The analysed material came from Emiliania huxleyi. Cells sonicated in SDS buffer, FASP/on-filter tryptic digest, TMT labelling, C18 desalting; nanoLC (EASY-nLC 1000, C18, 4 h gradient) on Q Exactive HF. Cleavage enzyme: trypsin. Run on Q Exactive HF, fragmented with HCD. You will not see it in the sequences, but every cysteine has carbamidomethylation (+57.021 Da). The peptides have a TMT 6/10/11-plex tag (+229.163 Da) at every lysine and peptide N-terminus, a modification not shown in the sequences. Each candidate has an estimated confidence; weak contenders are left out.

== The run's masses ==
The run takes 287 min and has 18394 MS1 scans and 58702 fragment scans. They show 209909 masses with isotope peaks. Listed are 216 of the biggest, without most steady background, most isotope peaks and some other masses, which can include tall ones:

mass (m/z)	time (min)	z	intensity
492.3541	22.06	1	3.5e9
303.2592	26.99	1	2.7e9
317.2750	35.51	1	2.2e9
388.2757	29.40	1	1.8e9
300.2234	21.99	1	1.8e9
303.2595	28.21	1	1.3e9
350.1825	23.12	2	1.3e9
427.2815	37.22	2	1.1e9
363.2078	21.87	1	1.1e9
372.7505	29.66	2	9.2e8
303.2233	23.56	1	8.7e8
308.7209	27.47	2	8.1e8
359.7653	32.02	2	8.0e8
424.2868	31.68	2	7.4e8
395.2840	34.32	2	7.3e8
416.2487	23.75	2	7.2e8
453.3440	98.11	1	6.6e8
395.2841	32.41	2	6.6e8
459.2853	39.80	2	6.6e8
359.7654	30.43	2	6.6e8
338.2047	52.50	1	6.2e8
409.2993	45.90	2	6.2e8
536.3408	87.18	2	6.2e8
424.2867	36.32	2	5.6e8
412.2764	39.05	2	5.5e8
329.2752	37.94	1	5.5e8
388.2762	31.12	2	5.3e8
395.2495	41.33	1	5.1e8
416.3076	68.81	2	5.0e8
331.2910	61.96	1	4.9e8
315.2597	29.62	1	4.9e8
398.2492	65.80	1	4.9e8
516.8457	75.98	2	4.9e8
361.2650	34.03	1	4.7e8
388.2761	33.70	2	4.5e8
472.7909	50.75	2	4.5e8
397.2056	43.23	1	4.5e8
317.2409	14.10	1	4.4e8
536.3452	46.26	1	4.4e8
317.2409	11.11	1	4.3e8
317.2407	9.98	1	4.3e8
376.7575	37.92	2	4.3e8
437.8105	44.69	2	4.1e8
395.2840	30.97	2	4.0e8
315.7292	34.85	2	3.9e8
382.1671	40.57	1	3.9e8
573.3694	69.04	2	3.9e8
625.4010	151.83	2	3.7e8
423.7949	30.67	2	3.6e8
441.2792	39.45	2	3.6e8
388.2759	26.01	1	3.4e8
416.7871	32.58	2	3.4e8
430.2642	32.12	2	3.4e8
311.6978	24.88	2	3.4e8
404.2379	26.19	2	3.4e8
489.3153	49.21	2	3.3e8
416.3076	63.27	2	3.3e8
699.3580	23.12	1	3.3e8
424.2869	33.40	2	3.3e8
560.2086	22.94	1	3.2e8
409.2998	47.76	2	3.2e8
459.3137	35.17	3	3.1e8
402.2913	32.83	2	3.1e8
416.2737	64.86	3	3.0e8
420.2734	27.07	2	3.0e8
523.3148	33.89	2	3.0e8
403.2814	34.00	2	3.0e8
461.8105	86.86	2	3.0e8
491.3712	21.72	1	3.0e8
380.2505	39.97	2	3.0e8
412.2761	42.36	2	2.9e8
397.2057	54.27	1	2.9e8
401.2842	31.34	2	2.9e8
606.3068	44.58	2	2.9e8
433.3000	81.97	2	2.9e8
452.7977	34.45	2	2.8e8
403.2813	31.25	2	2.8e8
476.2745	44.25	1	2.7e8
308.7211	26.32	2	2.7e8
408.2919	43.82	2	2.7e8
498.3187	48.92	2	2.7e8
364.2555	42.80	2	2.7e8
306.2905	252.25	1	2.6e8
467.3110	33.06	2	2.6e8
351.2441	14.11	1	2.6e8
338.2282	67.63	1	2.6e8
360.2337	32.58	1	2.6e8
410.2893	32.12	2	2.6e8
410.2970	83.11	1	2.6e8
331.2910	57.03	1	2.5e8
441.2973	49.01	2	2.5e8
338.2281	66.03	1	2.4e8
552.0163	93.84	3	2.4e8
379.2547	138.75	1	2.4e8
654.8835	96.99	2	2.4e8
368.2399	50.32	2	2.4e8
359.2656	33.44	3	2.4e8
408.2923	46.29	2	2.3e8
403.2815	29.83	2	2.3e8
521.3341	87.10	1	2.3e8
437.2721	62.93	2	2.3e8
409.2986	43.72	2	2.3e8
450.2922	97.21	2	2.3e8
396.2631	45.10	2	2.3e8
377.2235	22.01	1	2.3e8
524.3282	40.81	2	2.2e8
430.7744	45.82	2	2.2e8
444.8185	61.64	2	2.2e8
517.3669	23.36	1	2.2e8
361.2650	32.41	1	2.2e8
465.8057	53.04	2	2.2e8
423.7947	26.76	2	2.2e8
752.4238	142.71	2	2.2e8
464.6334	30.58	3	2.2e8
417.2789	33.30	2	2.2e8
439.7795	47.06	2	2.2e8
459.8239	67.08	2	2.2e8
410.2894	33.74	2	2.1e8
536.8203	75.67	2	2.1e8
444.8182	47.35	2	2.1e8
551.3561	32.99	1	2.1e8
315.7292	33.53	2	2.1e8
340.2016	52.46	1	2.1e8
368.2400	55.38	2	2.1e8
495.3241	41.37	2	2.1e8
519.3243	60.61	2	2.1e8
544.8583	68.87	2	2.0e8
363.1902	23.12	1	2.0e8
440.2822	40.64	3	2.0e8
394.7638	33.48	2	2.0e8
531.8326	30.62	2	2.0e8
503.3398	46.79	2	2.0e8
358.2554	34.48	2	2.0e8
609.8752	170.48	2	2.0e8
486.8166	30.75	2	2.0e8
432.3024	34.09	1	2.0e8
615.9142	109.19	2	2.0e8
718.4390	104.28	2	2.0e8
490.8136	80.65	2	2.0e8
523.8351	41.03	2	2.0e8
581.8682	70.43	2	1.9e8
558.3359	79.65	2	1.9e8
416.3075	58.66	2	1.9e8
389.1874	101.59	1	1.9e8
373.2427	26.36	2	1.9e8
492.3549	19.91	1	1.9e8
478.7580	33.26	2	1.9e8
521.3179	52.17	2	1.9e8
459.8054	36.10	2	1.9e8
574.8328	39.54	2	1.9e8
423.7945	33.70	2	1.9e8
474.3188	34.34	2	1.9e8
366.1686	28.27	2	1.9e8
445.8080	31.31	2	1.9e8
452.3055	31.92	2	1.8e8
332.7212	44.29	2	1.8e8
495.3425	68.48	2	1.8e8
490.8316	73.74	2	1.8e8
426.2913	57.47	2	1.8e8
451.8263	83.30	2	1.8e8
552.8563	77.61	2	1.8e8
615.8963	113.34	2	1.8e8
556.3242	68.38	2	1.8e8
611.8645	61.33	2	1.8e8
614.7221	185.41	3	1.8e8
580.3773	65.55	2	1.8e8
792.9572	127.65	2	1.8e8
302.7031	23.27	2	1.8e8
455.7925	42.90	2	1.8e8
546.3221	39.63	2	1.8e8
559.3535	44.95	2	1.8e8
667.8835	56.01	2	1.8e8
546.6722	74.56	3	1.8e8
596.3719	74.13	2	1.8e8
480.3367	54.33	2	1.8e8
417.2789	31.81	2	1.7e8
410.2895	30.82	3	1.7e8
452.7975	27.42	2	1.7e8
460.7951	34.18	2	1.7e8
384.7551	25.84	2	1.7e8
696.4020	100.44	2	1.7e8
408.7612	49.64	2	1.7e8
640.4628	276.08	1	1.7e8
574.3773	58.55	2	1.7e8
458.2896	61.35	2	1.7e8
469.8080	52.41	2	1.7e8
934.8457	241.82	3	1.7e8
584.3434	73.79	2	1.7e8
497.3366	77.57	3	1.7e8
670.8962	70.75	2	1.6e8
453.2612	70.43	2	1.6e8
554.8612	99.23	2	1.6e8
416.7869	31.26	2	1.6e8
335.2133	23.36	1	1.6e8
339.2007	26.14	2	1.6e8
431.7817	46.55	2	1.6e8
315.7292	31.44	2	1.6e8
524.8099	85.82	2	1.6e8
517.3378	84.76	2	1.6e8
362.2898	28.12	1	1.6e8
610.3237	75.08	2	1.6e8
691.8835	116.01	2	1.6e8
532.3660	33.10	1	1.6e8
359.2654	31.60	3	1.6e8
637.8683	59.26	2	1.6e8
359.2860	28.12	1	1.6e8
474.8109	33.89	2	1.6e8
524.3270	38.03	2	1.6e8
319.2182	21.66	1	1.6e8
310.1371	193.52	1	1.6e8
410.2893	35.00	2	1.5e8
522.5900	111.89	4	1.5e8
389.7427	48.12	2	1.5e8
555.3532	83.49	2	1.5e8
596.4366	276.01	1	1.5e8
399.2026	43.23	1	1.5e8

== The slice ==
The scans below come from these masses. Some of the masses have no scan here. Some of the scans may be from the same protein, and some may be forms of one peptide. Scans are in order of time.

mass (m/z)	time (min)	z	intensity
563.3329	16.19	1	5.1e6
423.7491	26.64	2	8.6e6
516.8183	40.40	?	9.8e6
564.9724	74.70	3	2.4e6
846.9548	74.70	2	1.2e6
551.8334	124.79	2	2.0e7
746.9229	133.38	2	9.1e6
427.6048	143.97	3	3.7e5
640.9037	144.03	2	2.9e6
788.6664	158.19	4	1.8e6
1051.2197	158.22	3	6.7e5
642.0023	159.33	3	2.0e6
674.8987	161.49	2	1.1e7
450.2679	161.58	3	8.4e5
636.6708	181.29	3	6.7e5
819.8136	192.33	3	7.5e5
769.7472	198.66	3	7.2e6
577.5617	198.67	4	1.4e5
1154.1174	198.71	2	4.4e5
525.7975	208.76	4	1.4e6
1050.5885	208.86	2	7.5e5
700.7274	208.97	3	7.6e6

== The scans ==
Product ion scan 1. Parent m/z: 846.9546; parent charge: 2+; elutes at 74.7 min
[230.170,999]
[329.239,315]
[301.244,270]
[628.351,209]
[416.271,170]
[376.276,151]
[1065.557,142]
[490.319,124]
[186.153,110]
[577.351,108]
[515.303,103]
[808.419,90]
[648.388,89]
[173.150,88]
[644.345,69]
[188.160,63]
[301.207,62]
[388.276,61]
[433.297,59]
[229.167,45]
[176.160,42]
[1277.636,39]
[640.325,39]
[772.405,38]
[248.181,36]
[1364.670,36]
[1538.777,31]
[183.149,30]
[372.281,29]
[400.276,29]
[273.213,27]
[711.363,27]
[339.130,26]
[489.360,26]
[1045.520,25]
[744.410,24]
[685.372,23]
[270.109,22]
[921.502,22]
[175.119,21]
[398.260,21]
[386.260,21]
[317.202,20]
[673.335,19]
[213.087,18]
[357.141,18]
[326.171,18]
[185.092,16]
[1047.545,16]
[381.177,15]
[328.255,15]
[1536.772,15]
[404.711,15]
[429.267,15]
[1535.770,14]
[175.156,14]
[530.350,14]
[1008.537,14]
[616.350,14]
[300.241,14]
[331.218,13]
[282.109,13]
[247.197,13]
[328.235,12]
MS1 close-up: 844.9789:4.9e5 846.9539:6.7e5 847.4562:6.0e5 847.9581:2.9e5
What each peak is: y1 +K at 376.276; y2 +G at 433.297; y3 +G at 490.319; y4 +S at 577.351; y5 +A at 648.388; y6 +C at 808.419; y6^2 at 404.711; y7 +L at 921.502; y8 +S at 1008.537; y9 +G at 1065.557; y11 +PD at 1277.636; y12 +S at 1364.670; b1 +V at 329.239; b2 +S at 416.271; b4 +PD at 628.351; b5 +G at 685.372; b6 +S at 772.405; b8 +LC at 1045.520; y9-H2O at 1047.545; b2-H2O at 398.260; a1 at 301.244; a2 at 388.276; a6 at 744.410; int. SP at 185.092; int. PD at 213.087; int. PDG at 270.109; int. SPDG at 357.141; tag ion at 230.170
Candidate sequences:
- VSPDGSLCASGGK (confidence 99%)
Source protein: Receptor of activated protein kinase C (EHUX00137_LOCUS44267, R1BX73)

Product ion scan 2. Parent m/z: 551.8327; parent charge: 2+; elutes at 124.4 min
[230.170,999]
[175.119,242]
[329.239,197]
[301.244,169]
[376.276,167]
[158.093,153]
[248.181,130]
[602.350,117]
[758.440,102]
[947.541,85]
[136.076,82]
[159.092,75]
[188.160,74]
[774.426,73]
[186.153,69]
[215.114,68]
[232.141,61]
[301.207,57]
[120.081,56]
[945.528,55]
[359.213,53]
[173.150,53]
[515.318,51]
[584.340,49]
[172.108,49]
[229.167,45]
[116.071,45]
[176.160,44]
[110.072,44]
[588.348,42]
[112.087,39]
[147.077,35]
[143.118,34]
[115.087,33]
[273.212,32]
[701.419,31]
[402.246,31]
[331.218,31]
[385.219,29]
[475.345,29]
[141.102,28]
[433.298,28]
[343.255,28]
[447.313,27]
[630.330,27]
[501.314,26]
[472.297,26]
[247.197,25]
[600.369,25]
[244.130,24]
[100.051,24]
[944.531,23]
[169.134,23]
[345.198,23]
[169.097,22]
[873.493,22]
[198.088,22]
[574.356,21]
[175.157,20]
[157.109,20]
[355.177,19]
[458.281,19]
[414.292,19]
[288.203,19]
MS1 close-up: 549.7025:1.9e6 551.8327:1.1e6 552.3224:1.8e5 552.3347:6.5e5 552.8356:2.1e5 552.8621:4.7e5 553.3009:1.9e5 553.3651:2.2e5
What each peak is: y1 +R at 175.119; y2 +G at 232.141; y4 +GI at 402.246; y5 +V at 501.314; y6 +S at 588.348; y7 +W at 774.426; b1 +V at 329.239; b2 +W at 515.318; b3 +S at 602.350; b4 +V at 701.419; b5 +G at 758.440; y1-H2O at 157.109; y1-NH3 at 158.093; y2-NH3 at 215.114; y4-NH3 at 385.219; b3-H2O at 584.340; a1 at 301.244; a3 at 574.356; int. SVG at 244.130; Imm-R-NH3 at 112.087; Imm-W at 159.092; tag ion at 230.170
Candidate sequences:
- VWSVGIGR (confidence 99%)
Source protein: Receptor of activated protein kinase C (EHUX00137_LOCUS44267, R1BX73)

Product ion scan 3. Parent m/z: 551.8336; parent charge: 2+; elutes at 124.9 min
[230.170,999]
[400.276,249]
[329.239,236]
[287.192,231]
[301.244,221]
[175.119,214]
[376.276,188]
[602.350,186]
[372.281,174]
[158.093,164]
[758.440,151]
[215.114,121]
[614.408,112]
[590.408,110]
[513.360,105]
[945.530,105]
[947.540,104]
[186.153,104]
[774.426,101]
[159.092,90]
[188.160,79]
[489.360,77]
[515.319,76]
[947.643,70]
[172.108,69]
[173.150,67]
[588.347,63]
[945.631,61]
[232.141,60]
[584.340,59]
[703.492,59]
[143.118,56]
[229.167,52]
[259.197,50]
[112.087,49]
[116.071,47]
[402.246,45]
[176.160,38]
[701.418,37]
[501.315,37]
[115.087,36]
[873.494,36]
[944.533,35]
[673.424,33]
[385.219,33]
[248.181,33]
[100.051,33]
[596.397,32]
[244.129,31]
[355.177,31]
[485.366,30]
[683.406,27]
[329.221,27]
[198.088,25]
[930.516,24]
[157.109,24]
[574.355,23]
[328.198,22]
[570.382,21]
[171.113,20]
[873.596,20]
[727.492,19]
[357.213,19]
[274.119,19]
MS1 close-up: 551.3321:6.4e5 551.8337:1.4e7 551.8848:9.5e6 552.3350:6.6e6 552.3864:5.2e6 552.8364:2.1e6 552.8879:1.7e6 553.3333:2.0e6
Same precursor as scan 2. Recurring here: that scan's b4, b5, y1, y2, y4, y5, y6 and y7.
What each peak is: y1 +R at 175.119; y2 +G at 232.141; y4 +GI at 402.246; y5 +V at 501.315; y6 +S at 588.347; y7 +W at 774.426; b1 +V at 329.239; b2 +W at 515.319; b3 +S at 602.350; b4 +V at 701.418; b5 +G at 758.440; y1-H2O at 157.109; y1-NH3 at 158.093; y2-NH3 at 215.114; y3-NH3 at 328.198; y4-NH3 at 385.219; b3-H2O at 584.340; b4-H2O at 683.406; a1 at 301.244; a3 at 574.355; a4 at 673.424; int. SVG at 244.129; int. SVGI at 357.213; Imm-R-NH3 at 112.087; Imm-W at 159.092; tag ion at 230.170
Candidate sequences:
- VWSVGIGR (confidence 99%)
Source protein: Receptor of activated protein kinase C (EHUX00137_LOCUS44267, R1BX73)

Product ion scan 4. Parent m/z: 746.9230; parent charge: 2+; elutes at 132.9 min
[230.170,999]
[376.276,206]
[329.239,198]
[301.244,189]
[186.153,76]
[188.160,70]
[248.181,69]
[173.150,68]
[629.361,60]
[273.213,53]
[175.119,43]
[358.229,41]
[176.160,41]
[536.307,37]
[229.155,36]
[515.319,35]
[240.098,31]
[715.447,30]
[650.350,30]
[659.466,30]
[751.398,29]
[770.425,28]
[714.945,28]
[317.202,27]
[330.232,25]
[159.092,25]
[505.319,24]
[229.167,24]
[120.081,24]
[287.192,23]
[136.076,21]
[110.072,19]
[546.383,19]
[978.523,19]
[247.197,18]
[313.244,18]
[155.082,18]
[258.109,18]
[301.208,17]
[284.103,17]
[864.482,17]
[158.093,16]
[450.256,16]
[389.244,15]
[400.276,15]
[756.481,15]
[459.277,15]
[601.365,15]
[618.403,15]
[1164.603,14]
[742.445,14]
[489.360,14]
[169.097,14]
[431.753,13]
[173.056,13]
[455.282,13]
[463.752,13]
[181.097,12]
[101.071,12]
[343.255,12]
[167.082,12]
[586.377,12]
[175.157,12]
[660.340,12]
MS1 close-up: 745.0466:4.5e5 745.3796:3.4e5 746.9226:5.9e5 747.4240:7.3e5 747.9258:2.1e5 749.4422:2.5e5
What each peak is: y1 +K at 376.276; y2 +C at 536.307; y3 +N at 650.350; y4 +T at 751.398; y5 +L at 864.482; y6 +N at 978.523; y7 +W at 1164.603; b1 +V at 329.239; b2 +W at 515.319; b3 +N at 629.361; b4 +L at 742.445; a1 at 301.244; a3 at 601.365; Imm-W at 159.092; tag ion at 230.170
Candidate sequences:
- VWNLTNCK (confidence 99%)
Source protein: Receptor of activated protein kinase C (EHUX00137_LOCUS44267, R1BX73)

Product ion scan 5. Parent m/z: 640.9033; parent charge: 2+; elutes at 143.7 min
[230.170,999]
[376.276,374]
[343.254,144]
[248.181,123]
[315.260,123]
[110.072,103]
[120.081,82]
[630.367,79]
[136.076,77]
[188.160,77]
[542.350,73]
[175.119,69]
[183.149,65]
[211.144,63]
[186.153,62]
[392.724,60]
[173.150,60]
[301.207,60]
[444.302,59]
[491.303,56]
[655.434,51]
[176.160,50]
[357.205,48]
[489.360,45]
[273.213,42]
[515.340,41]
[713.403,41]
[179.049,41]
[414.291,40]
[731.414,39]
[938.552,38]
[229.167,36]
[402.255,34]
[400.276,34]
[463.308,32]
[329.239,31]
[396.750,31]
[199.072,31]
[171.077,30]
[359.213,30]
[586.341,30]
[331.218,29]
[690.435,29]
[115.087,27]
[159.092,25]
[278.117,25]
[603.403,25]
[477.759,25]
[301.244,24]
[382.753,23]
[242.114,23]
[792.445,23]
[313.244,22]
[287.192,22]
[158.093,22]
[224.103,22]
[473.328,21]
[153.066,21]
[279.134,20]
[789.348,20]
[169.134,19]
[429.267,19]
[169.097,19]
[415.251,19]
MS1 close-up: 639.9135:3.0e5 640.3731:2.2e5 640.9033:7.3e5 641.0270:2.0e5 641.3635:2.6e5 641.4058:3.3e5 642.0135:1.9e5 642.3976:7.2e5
What each peak is: y1 +K at 376.276; y2 +L at 489.360; y3 +N at 603.403; y4 +S at 690.435; y6 +TF at 938.552; b1 +I at 343.254; b2 +T at 444.302; b5 +FSN at 792.445; a1 at 315.260; Imm-F at 120.081; tag ion at 230.170
Candidate sequences:
- ITFSNLK (confidence 99%)
Source protein: EF-hand domain-containing protein (EMIHUDRAFT_434941, R1EKB0)

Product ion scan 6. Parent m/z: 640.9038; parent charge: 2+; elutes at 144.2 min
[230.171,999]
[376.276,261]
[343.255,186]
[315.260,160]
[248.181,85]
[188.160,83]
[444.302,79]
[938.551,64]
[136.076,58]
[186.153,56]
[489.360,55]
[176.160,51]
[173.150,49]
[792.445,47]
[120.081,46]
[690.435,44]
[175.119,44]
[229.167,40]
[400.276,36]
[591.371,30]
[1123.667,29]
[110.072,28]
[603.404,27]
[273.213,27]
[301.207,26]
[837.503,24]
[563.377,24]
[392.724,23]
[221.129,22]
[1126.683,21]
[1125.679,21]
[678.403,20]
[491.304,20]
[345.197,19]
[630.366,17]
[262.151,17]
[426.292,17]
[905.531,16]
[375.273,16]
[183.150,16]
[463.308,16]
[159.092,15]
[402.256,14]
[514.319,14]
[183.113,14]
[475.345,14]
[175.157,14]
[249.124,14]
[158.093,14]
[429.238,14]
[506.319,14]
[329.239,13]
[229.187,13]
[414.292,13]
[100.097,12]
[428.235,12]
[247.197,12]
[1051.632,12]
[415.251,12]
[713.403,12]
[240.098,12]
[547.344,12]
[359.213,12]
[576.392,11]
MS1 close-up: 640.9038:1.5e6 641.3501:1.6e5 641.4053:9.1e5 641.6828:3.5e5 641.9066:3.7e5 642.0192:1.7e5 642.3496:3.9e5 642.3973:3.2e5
The same precursor as scan 5. Recurring here: that scan's b1, b2, b5, y1, y2, y3, y4 and y6.
What each peak is: y1 +K at 376.276; y2 +L at 489.360; y3 +N at 603.404; y4 +S at 690.435; y5 +F at 837.503; y6 +T at 938.551; b1 +I at 343.255; b2 +T at 444.302; b3 +F at 591.371; b4 +S at 678.403; b5 +N at 792.445; b6 +L at 905.531; b2-H2O at 426.292; a1 at 315.260; a3 at 563.377; Imm-F at 120.081; tag ion at 230.171
Candidate sequences:
- ITFSNLK (confidence 99%)
Source protein: EF-hand domain-containing protein (EMIHUDRAFT_434941, R1EKB0)

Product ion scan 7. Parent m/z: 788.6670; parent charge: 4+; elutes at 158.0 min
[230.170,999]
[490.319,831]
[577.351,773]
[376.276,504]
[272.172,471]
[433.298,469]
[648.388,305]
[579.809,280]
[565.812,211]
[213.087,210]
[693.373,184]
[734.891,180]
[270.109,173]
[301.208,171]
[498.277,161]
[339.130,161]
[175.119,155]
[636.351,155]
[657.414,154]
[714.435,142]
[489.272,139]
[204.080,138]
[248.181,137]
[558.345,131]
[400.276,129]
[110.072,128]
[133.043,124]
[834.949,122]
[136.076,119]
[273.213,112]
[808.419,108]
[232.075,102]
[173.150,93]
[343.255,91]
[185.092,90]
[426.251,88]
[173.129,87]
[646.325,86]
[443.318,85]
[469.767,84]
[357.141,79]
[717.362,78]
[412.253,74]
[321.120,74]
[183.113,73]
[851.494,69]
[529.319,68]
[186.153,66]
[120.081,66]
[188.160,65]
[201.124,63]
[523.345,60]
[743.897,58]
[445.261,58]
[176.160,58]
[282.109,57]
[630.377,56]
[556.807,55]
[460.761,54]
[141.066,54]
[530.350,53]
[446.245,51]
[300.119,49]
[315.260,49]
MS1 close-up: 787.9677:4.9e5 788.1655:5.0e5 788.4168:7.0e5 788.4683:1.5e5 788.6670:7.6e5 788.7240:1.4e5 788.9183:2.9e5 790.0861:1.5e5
What each peak is: y1 +K at 376.276; y2 +G at 433.298; y3 +G at 490.319; y4 +S at 577.351; y5 +A at 648.388; y6 +C at 808.419; b2 +TN at 445.261; b3 +L at 558.345; b4 +V at 657.414; b5 +G at 714.435; b6 +H at 851.494; b6^2 at 426.251; b7^2 +S at 469.767; b8^2 +G at 498.277; b9^2 +Y at 579.809; b10^2 +L at 636.351; b11^2 +N at 693.373; b12^2 +T at 743.897; y5-H2O at 630.377; b7-H2O^2 at 460.761; b8-H2O^2 at 489.272; b12-H2O^2 at 734.891; b14-H2O^2 at 834.949; a3 at 530.350; int. TV-CO at 173.129; int. TV-H2O at 183.113; int. SP at 185.092; int. TV at 201.124; int. CA-CO at 204.080; int. PD at 213.087; int. CA at 232.075; int. PDG at 270.109; int. SPD-H2O at 282.109; int. SPD at 300.119; int. SPDG at 357.141; Imm-H at 110.072; Imm-C(cam) at 133.043; Imm-Y at 136.076; tag ion at 230.170
Candidate sequences:
- TNLVGHSGYLNTVTVSPDGSLCASGGK via the M+2 peak (confidence 99%)
Source protein: Receptor of activated protein kinase C (EHUX00137_LOCUS44267, R1BX73)

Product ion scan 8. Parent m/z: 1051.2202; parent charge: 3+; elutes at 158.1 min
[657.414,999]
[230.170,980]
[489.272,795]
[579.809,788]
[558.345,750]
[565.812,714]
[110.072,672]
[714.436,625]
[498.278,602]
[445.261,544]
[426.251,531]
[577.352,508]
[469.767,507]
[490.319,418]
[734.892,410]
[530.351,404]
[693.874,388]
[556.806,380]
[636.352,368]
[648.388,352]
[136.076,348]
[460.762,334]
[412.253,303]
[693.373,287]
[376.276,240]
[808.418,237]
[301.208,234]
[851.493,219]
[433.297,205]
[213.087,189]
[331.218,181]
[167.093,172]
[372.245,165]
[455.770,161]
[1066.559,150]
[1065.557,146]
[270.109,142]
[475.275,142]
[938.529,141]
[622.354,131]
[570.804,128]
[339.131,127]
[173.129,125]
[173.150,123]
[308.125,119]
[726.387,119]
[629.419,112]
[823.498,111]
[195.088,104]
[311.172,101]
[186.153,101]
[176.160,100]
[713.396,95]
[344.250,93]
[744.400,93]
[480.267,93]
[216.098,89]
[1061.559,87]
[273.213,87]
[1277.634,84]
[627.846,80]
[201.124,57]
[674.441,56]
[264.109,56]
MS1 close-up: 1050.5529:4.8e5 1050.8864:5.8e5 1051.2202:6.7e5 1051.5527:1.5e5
What each peak is: y1 +K at 376.276; y2 +G at 433.297; y3 +G at 490.319; y4 +S at 577.352; y5 +A at 648.388; y6 +C at 808.418; y9 +GSL at 1065.557; y11 +PD at 1277.634; b1 +T at 331.218; b2 +N at 445.261; b3 +L at 558.345; b4 +V at 657.414; b5 +G at 714.436; b6 +H at 851.493; b6^2 at 426.251; b7 +S at 938.529; b7^2 at 469.767; b8^2 +G at 498.278; b9^2 +Y at 579.809; b10^2 +L at 636.352; b11^2 +N at 693.373; b7-H2O^2 at 460.762; b8-H2O^2 at 489.272; b9-H2O^2 at 570.804; b12-H2O^2 at 734.892; a3 at 530.351; a4 at 629.419; a6 at 823.498; int. GH-CO at 167.093; int. TV-CO at 173.129; int. GH at 195.088; int. TV at 201.124; int. PD at 213.087; int. NT at 216.098; int. PDG at 270.109; int. SGY at 308.125; Imm-H at 110.072; Imm-Y at 136.076; tag ion at 230.170; b11^2 isotope at 693.874; y9 isotope at 1066.559
Candidate sequences:
- TNLVGHSGYLNTVTVSPDGSLCASGGK via the M+2 peak (confidence 99%)
Source protein: Receptor of activated protein kinase C (EHUX00137_LOCUS44267, R1BX73)

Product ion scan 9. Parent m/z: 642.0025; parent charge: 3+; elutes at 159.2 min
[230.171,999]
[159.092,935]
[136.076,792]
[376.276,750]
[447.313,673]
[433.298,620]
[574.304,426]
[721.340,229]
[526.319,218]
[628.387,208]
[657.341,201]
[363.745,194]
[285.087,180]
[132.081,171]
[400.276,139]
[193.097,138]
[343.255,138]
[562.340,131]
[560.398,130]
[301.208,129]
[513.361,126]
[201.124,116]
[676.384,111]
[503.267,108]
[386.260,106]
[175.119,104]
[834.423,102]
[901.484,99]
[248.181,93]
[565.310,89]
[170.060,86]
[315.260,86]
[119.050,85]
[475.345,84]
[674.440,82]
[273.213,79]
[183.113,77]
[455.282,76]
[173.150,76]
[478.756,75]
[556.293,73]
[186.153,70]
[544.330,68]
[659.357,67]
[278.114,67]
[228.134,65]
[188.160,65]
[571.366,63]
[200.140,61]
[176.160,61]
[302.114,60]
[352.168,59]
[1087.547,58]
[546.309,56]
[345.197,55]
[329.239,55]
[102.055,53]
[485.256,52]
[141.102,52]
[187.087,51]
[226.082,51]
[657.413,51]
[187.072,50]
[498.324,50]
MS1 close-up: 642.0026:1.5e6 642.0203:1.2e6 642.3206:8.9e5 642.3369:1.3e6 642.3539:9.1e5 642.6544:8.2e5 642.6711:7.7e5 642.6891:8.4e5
What each peak is: y1 +K at 376.276; y2 +G at 433.298; y3 +E at 562.340; y4 +N at 676.384; b1 +D at 345.197; b3 +GT at 503.267; b4 +A at 574.304; b5 +M(+15.99) at 721.340; b6 +L at 834.423; y3-H2O at 544.330; y4-NH3 at 659.357; b3-H2O at 485.256; b4-H2O at 556.293; b5-CH4SO at 657.341; a4 at 546.309; Imm-E at 102.055; Imm-W at 159.092; tag ion at 230.171
Candidate sequences:
- DGTAM(+15.99)LWDLNEGK (confidence 99%)
Source protein: Receptor of activated protein kinase C (EHUX00137_LOCUS44267, R1BX73)

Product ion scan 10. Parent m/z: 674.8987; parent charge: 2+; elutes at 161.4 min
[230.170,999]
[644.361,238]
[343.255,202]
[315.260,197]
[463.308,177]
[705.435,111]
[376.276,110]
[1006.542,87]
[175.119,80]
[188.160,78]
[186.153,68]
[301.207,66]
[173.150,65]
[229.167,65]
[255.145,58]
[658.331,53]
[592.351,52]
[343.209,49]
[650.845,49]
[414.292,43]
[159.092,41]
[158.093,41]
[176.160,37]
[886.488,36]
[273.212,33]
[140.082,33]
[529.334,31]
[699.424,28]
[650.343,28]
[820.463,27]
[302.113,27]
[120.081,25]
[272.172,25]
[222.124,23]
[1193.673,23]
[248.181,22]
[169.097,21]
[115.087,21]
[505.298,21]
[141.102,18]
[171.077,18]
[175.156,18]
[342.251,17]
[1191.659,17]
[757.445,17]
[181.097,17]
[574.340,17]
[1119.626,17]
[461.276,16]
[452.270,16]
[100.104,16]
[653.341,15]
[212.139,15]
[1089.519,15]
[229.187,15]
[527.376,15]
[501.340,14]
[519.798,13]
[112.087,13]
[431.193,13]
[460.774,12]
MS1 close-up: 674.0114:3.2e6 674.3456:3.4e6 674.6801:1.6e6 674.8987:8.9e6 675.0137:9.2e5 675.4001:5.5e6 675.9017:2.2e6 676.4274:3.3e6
What each peak is: y1 +K at 376.276; y2 +S at 463.308; y3 +E at 592.351; y4 +L at 705.435; y5 +D at 820.463; y6 +W at 1006.542; b1 +I at 343.255; b2 +W at 529.334; b3 +D at 644.361; b4 +L at 757.445; b5 +E at 886.488; y3-H2O at 574.340; a1 at 315.260; a2 at 501.340; Imm-W at 159.092; tag ion at 230.170
Candidate sequences:
- IWDLESK (confidence 99%)
Source protein: Receptor of activated protein kinase C (EHUX00137_LOCUS44267, R1BX73)

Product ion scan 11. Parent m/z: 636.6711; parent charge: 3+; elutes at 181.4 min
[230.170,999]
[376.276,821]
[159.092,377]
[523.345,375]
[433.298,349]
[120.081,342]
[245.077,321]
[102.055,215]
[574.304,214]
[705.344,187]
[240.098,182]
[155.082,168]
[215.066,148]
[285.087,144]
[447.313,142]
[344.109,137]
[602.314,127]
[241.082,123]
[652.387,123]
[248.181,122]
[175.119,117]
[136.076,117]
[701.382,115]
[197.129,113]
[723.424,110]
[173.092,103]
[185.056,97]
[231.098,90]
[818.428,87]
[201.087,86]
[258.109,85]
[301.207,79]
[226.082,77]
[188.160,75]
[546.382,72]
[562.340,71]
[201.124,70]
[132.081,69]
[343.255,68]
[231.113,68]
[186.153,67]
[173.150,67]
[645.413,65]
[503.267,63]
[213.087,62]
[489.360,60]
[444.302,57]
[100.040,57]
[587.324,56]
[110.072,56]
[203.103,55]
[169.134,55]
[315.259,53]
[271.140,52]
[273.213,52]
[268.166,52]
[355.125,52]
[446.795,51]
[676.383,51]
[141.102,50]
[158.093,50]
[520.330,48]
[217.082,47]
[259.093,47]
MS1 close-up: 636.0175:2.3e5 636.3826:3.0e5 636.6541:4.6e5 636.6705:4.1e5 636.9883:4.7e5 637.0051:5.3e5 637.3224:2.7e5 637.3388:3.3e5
Compared with scan 9, this peptide measures about 15.99 Da lighter. Recurring here: that scan's b3, b4, y1, y2, y3 and y4. Shifted by that mass: that scan's b5 to 705.344, b6 to 818.428.
What each peak is: y1 +K at 376.276; y2 +G at 433.298; y3 +E at 562.340; y4 +N at 676.383; b3 +DGT at 503.267; b4 +A at 574.304; b5 +M at 705.344; b6 +L at 818.428; Imm-E at 102.055; Imm-W at 159.092; tag ion at 230.170
Candidate sequences:
- DGTAMLWDLNEGK (confidence 99%)
Source protein: Receptor of activated protein kinase C (EHUX00137_LOCUS44267, R1BX73)

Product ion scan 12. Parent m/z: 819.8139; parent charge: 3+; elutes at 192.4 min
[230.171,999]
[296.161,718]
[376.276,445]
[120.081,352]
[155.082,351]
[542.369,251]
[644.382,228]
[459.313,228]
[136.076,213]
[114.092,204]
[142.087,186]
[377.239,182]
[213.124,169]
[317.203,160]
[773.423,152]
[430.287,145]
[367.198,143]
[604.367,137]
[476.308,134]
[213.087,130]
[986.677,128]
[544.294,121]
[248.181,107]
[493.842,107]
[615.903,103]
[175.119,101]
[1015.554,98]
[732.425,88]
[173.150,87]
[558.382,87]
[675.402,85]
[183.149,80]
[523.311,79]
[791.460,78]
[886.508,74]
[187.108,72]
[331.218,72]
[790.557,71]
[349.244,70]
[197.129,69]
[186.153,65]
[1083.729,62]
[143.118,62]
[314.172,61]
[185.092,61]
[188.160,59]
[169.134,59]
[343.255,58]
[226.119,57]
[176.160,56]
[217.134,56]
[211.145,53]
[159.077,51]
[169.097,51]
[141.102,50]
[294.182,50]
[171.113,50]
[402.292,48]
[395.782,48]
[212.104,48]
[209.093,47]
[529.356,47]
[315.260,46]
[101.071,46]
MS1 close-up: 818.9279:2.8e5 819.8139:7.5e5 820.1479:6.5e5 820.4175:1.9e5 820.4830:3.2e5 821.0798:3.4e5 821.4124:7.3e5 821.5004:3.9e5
What each peak is: y1 +K at 376.276; y3 +GK at 790.557; y3^2 at 395.782; y5 +PV at 986.677; y5^2 at 493.842; y6 +P at 1083.729; y6^2 at 542.369; y7^2 +F at 615.903; b1 +S at 317.203; b2 +I at 430.287; b3 +V at 529.356; b4 +D at 644.382; b5 +E at 773.423; b6 +L at 886.508; b7 +E at 1015.554; a2 at 402.292; int. PPV at 294.182; Imm-F at 120.081; tag ion at 230.171
Candidate sequences:
- SIVDELEPDFPPVGKK (confidence 99%)
Source protein: Receptor of activated protein kinase C (EHUX00137_LOCUS44267, R1BX73)

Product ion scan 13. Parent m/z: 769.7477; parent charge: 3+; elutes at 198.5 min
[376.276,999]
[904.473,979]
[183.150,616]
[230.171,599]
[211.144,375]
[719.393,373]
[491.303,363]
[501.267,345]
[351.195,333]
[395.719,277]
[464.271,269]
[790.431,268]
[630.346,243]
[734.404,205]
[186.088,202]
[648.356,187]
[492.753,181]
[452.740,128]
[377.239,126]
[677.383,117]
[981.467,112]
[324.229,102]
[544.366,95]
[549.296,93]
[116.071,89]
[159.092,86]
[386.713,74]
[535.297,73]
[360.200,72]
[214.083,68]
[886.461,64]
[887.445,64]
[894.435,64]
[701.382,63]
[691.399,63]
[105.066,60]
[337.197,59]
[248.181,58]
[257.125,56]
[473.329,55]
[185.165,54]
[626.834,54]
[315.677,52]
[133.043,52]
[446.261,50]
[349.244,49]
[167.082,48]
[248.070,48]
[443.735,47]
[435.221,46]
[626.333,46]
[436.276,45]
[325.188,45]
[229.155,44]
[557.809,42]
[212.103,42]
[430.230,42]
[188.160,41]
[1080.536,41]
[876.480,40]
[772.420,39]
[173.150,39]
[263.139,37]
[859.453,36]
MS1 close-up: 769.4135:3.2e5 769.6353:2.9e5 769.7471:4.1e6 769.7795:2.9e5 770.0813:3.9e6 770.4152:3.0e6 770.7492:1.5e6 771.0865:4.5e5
What each peak is: y1 +K at 376.276; y2 +D at 491.303; y3 +W at 677.383; y4 +G at 734.404; y5 +C at 894.435; y6 +S at 981.467; y7 +V at 1080.536; b1 +F at 377.239; b2 +S at 464.271; b4 +PS at 648.356; b5 +A at 719.393; b6 +A at 790.431; b7 +N at 904.473; b2-H2O at 446.261; b4-H2O at 630.346; b5-H2O at 701.382; b6-H2O at 772.420; b7-H2O at 886.461; b7-NH3 at 887.445; a1 at 349.244; a2 at 436.276; a5 at 691.399; a7 at 876.480; int. PL-CO at 183.150; int. AN at 186.088; int. PL at 211.144; int. NP at 212.103; int. SC at 248.070; int. AAN at 257.125; int. PLI at 324.229; int. NPL at 325.188; Imm-C(cam) at 133.043; Imm-W at 159.092; tag ion at 230.171
Candidate sequences:
- FSPSAANPLIVSCGWDK (confidence 99%)
Source protein: Receptor of activated protein kinase C (EHUX00137_LOCUS44267, R1BX73)

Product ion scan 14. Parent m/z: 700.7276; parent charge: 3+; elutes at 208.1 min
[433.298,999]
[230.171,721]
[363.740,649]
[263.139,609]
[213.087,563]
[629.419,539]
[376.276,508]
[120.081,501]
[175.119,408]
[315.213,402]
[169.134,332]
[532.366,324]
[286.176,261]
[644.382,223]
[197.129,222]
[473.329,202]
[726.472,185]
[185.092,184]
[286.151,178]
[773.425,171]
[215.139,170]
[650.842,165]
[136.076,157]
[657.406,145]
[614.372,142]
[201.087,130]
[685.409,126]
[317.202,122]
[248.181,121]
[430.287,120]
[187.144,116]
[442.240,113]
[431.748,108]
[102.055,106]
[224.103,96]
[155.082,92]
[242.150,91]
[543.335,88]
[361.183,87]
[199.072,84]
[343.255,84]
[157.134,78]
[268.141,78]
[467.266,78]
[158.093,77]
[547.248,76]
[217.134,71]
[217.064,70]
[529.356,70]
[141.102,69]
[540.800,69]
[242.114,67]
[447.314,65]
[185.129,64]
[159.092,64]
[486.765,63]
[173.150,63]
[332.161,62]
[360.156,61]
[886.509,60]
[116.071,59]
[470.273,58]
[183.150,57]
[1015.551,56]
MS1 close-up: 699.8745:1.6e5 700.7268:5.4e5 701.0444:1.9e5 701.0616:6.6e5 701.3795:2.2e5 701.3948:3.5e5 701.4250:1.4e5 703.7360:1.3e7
Compared with scan 12, this peptide measures about 357.26 Da lighter. Shared peaks include that scan's b1, b2, b3, b4, b5, b6, b7 and y1. Shifted by that mass, divided by the ion's charge: scan 12's y3 to 433.298 (y2 here), y5 to 629.419 (y4 here), y5^2 to 315.213 (y4^2 here), y6 to 726.472 (y5 here), y6^2 to 363.740 (y5^2 here).
What each peak is: y1 +K at 376.276; y2 +G at 433.298; y3 +V at 532.366; y4 +P at 629.419; y4^2 at 315.213; y5 +P at 726.472; y5^2 at 363.740; b1 +S at 317.202; b2 +I at 430.287; b3 +V at 529.356; b4 +D at 644.382; b5 +E at 773.425; b6 +L at 886.509; b7 +E at 1015.551; int. PV-CO at 169.134; int. PD-CO at 185.092; int. PV at 197.129; int. PD at 213.087; int. PDF at 360.156; Imm-E at 102.055; Imm-F at 120.081; tag ion at 230.171
Candidate sequences:
- SIVDELEPDFPPVGK (confidence 99%)
Source protein: Receptor of activated protein kinase C (EHUX00137_LOCUS44267, R1BX73)

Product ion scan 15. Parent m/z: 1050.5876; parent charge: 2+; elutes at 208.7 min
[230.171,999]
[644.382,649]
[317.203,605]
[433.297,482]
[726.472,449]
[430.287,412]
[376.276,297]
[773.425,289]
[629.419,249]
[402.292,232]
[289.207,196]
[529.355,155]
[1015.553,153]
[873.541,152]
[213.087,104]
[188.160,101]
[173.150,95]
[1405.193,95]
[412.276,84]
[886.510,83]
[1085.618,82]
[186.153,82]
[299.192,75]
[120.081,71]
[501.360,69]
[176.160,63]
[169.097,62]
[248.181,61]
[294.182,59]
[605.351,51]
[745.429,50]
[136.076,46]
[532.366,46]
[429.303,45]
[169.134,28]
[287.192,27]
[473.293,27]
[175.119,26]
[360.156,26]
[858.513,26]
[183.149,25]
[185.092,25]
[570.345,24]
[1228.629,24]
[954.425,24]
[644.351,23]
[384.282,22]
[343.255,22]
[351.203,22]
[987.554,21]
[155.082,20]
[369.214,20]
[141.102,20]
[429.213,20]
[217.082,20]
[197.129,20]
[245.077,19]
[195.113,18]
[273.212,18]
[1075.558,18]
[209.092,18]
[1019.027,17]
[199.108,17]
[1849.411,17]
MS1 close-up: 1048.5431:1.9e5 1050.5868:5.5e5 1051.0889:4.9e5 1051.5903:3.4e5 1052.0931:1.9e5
Same neutral mass as scan 14, in a different charge state. Recurring here: scan 14's b5, b6, b7, y1, y2, y3, y4 and y5.
What each peak is: y1 +K at 376.276; y2 +G at 433.297; y3 +V at 532.366; y4 +P at 629.419; y5 +P at 726.472; y6 +F at 873.541; y8 +PD at 1085.618; b1 +S at 317.203; b2 +I at 430.287; b3 +V at 529.355; b4 +D at 644.382; b5 +E at 773.425; b6 +L at 886.510; b7 +E at 1015.553; b2-H2O at 412.276; a1 at 289.207; a2 at 402.292; a3 at 501.360; a5 at 745.429; a6 at 858.513; a7 at 987.554; int. PV-CO at 169.134; int. PD-CO at 185.092; int. PP at 195.113; int. PV at 197.129; int. PD at 213.087; int. DE-CO at 217.082; int. DE at 245.077; int. PPV at 294.182; int. PPVG at 351.203; int. PDF at 360.156; Imm-F at 120.081; tag ion at 230.171
Candidate sequences:
- SIVDELEPDFPPVGK (confidence 99%)
Source protein: Receptor of activated protein kinase C (EHUX00137_LOCUS44267, R1BX73)

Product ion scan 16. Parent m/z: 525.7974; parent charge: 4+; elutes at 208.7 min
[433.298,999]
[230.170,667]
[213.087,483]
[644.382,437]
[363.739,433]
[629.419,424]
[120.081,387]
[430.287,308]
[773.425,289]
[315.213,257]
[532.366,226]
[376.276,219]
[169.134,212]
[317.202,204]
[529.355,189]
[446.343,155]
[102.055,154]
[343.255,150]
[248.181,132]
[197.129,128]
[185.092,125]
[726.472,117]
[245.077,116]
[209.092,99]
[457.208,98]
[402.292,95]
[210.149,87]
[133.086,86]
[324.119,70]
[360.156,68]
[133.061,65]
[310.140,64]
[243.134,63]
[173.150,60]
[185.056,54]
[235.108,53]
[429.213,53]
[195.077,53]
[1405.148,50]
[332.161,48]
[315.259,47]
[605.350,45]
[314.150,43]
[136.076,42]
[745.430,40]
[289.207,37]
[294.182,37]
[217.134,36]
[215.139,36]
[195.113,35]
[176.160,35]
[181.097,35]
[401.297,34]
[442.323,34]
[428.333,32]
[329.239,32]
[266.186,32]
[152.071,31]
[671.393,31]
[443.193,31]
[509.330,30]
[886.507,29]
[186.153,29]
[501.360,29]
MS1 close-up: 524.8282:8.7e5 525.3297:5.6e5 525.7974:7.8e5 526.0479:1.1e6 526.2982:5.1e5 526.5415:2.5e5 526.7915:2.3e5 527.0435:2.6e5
The same neutral mass as scan 15, at another charge and at about the same time. Shared peaks include that scan's b4, b5, b6, y1, y2, y3, y4 and y5.
What each peak is: y1 +K at 376.276; y2 +G at 433.298; y3 +V at 532.366; y4 +P at 629.419; y4^2 at 315.213; y5 +P at 726.472; y5^2 at 363.739; b1 +S at 317.202; b2 +I at 430.287; b3 +V at 529.355; b4 +D at 644.382; b5 +E at 773.425; b6 +L at 886.507; a1 at 289.207; a2 at 402.292; a3 at 501.360; a5 at 745.430; int. PV-CO at 169.134; int. PD-CO at 185.092; int. PP at 195.113; int. PV at 197.129; int. PD at 213.087; int. EL-CO at 215.139; int. EL at 243.134; int. DE at 245.077; int. PPV at 294.182; int. PDF at 360.156; int. PDFP at 457.208; Imm-E at 102.055; Imm-F at 120.081; tag ion at 230.170
Candidate sequences:
- SIVDELEPDFPPVGK (confidence 99%)
Source protein: Receptor of activated protein kinase C (EHUX00137_LOCUS44267, R1BX73)

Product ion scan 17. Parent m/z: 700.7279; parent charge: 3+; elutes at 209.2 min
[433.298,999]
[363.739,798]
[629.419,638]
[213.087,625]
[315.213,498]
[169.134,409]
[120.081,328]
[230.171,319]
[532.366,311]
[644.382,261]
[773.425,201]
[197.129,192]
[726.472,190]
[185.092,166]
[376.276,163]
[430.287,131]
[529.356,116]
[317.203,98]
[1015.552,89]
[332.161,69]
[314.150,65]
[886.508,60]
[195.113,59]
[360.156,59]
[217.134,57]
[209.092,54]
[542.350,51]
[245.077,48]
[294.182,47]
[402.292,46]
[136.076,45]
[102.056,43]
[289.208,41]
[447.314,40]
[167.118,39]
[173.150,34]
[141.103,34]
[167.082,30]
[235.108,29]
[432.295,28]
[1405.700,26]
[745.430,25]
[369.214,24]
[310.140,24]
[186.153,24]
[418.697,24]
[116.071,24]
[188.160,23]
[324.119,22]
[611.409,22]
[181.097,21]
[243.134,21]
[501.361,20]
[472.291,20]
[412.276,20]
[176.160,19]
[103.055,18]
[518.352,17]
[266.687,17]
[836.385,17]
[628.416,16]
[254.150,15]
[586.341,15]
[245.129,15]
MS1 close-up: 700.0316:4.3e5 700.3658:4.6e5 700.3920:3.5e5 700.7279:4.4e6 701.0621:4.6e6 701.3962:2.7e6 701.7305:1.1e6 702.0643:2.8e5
The same precursor as scan 14. The peaks in common include that scan's b7, y1, y2, y3, y4, y4^2, y5 and y5^2.
What each peak is: y1 +K at 376.276; y2 +G at 433.298; y3 +V at 532.366; y3^2 at 266.687; y4 +P at 629.419; y4^2 at 315.213; y5 +P at 726.472; y5^2 at 363.739; b1 +S at 317.203; b2 +I at 430.287; b3 +V at 529.356; b4 +D at 644.382; b5 +E at 773.425; b6 +L at 886.508; b7 +E at 1015.552; y4-H2O at 611.409; b2-H2O at 412.276; a1 at 289.208; a2 at 402.292; a3 at 501.361; a5 at 745.430; int. PP-CO at 167.118; int. PV-CO at 169.134; int. PD-CO at 185.092; int. PP at 195.113; int. PV at 197.129; int. PD at 213.087; int. FP-CO at 217.134; int. EL at 243.134; int. DE at 245.077; int. FP at 245.129; int. PVG at 254.150; int. PPV at 294.182; int. PDF at 360.156; Imm-E at 102.056; Imm-F at 120.081; tag ion at 230.171
Candidate sequences:
- SIVDELEPDFPPVGK (confidence 99%)
Source protein: Receptor of activated protein kinase C (EHUX00137_LOCUS44267, R1BX73)

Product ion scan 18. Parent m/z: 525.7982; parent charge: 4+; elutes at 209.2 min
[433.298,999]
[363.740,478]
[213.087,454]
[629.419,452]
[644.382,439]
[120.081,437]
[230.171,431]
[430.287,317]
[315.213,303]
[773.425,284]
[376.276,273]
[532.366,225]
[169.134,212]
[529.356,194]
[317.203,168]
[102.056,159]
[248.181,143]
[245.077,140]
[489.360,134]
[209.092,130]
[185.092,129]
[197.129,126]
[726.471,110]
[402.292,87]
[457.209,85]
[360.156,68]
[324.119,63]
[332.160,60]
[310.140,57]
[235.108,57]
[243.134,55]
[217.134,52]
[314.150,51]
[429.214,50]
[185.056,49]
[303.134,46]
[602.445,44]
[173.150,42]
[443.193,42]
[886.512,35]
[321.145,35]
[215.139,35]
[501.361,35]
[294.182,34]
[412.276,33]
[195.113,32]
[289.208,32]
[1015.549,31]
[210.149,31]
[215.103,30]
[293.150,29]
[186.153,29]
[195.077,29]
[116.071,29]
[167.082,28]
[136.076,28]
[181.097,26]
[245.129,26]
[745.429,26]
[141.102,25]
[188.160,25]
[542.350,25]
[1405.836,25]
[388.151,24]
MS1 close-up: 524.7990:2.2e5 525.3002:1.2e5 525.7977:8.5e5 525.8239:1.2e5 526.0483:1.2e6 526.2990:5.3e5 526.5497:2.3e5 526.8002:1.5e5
The same neutral mass as scan 17, in a different charge state and at about the same time. The peaks in common include that scan's b7, y1, y2, y3, y4, y4^2, y5 and y5^2.
What each peak is: y1 +K at 376.276; y2 +G at 433.298; y3 +V at 532.366; y4 +P at 629.419; y4^2 at 315.213; y5 +P at 726.471; y5^2 at 363.740; b1 +S at 317.203; b2 +I at 430.287; b3 +V at 529.356; b4 +D at 644.382; b5 +E at 773.425; b6 +L at 886.512; b7 +E at 1015.549; b2-H2O at 412.276; a1 at 289.208; a2 at 402.292; a3 at 501.361; a5 at 745.429; int. PV-CO at 169.134; int. PD-CO at 185.092; int. PP at 195.113; int. PV at 197.129; int. PD at 213.087; int. VD at 215.103; int. EL-CO at 215.139; int. FP-CO at 217.134; int. EL at 243.134; int. DE at 245.077; int. FP at 245.129; int. PPV at 294.182; int. PDF at 360.156; int. PDFP at 457.209; Imm-E at 102.056; Imm-F at 120.081; tag ion at 230.171
Candidate sequences:
- SIVDELEPDFPPVGK (confidence 99%)
Source protein: Receptor of activated protein kinase C (EHUX00137_LOCUS44267, R1BX73)

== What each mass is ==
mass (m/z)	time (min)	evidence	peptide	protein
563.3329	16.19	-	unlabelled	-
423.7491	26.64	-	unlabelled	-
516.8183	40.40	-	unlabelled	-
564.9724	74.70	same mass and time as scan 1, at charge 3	VSPDGSLCASGGK	Receptor of activated protein kinase C (R1BX73)
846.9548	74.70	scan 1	VSPDGSLCASGGK	Receptor of activated protein kinase C (R1BX73)
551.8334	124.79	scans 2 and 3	VWSVGIGR	Receptor of activated protein kinase C (R1BX73)
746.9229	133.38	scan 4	VWNLTNCK	Receptor of activated protein kinase C (R1BX73)
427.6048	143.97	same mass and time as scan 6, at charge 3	ITFSNLK	EF-hand domain-containing protein (R1EKB0)
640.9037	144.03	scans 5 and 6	ITFSNLK	EF-hand domain-containing protein (R1EKB0)
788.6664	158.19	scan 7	TNLVGHSGYLNTVTVSPDGSLCASGGK via the M+2 peak	Receptor of activated protein kinase C (R1BX73)
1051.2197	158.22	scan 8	TNLVGHSGYLNTVTVSPDGSLCASGGK via the M+2 peak	Receptor of activated protein kinase C (R1BX73)
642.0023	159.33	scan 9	DGTAM(+15.99)LWDLNEGK	Receptor of activated protein kinase C (R1BX73)
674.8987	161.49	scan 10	IWDLESK	Receptor of activated protein kinase C (R1BX73)
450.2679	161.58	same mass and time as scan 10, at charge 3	IWDLESK	Receptor of activated protein kinase C (R1BX73)
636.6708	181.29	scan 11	DGTAMLWDLNEGK	Receptor of activated protein kinase C (R1BX73)
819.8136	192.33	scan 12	SIVDELEPDFPPVGKK	Receptor of activated protein kinase C (R1BX73)
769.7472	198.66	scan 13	FSPSAANPLIVSCGWDK	Receptor of activated protein kinase C (R1BX73)
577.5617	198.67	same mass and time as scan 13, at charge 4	FSPSAANPLIVSCGWDK	Receptor of activated protein kinase C (R1BX73)
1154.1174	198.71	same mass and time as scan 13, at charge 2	FSPSAANPLIVSCGWDK	Receptor of activated protein kinase C (R1BX73)
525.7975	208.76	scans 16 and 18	SIVDELEPDFPPVGK	Receptor of activated protein kinase C (R1BX73)
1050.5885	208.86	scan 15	SIVDELEPDFPPVGK	Receptor of activated protein kinase C (R1BX73)
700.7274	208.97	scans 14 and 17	SIVDELEPDFPPVGK	Receptor of activated protein kinase C (R1BX73)

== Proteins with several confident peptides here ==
- Scans 1, 2, 3, 4, 7, 8, 9, 10, 11, 12, 13, 14, 15, 16, 17 and 18: 9 peptides of Receptor of activated protein kinase C (EHUX00137_LOCUS44267, R1BX73). These scans cover residues 153-169, 173-180, 183-222, 255-277 and 306-313 of its 313 residues.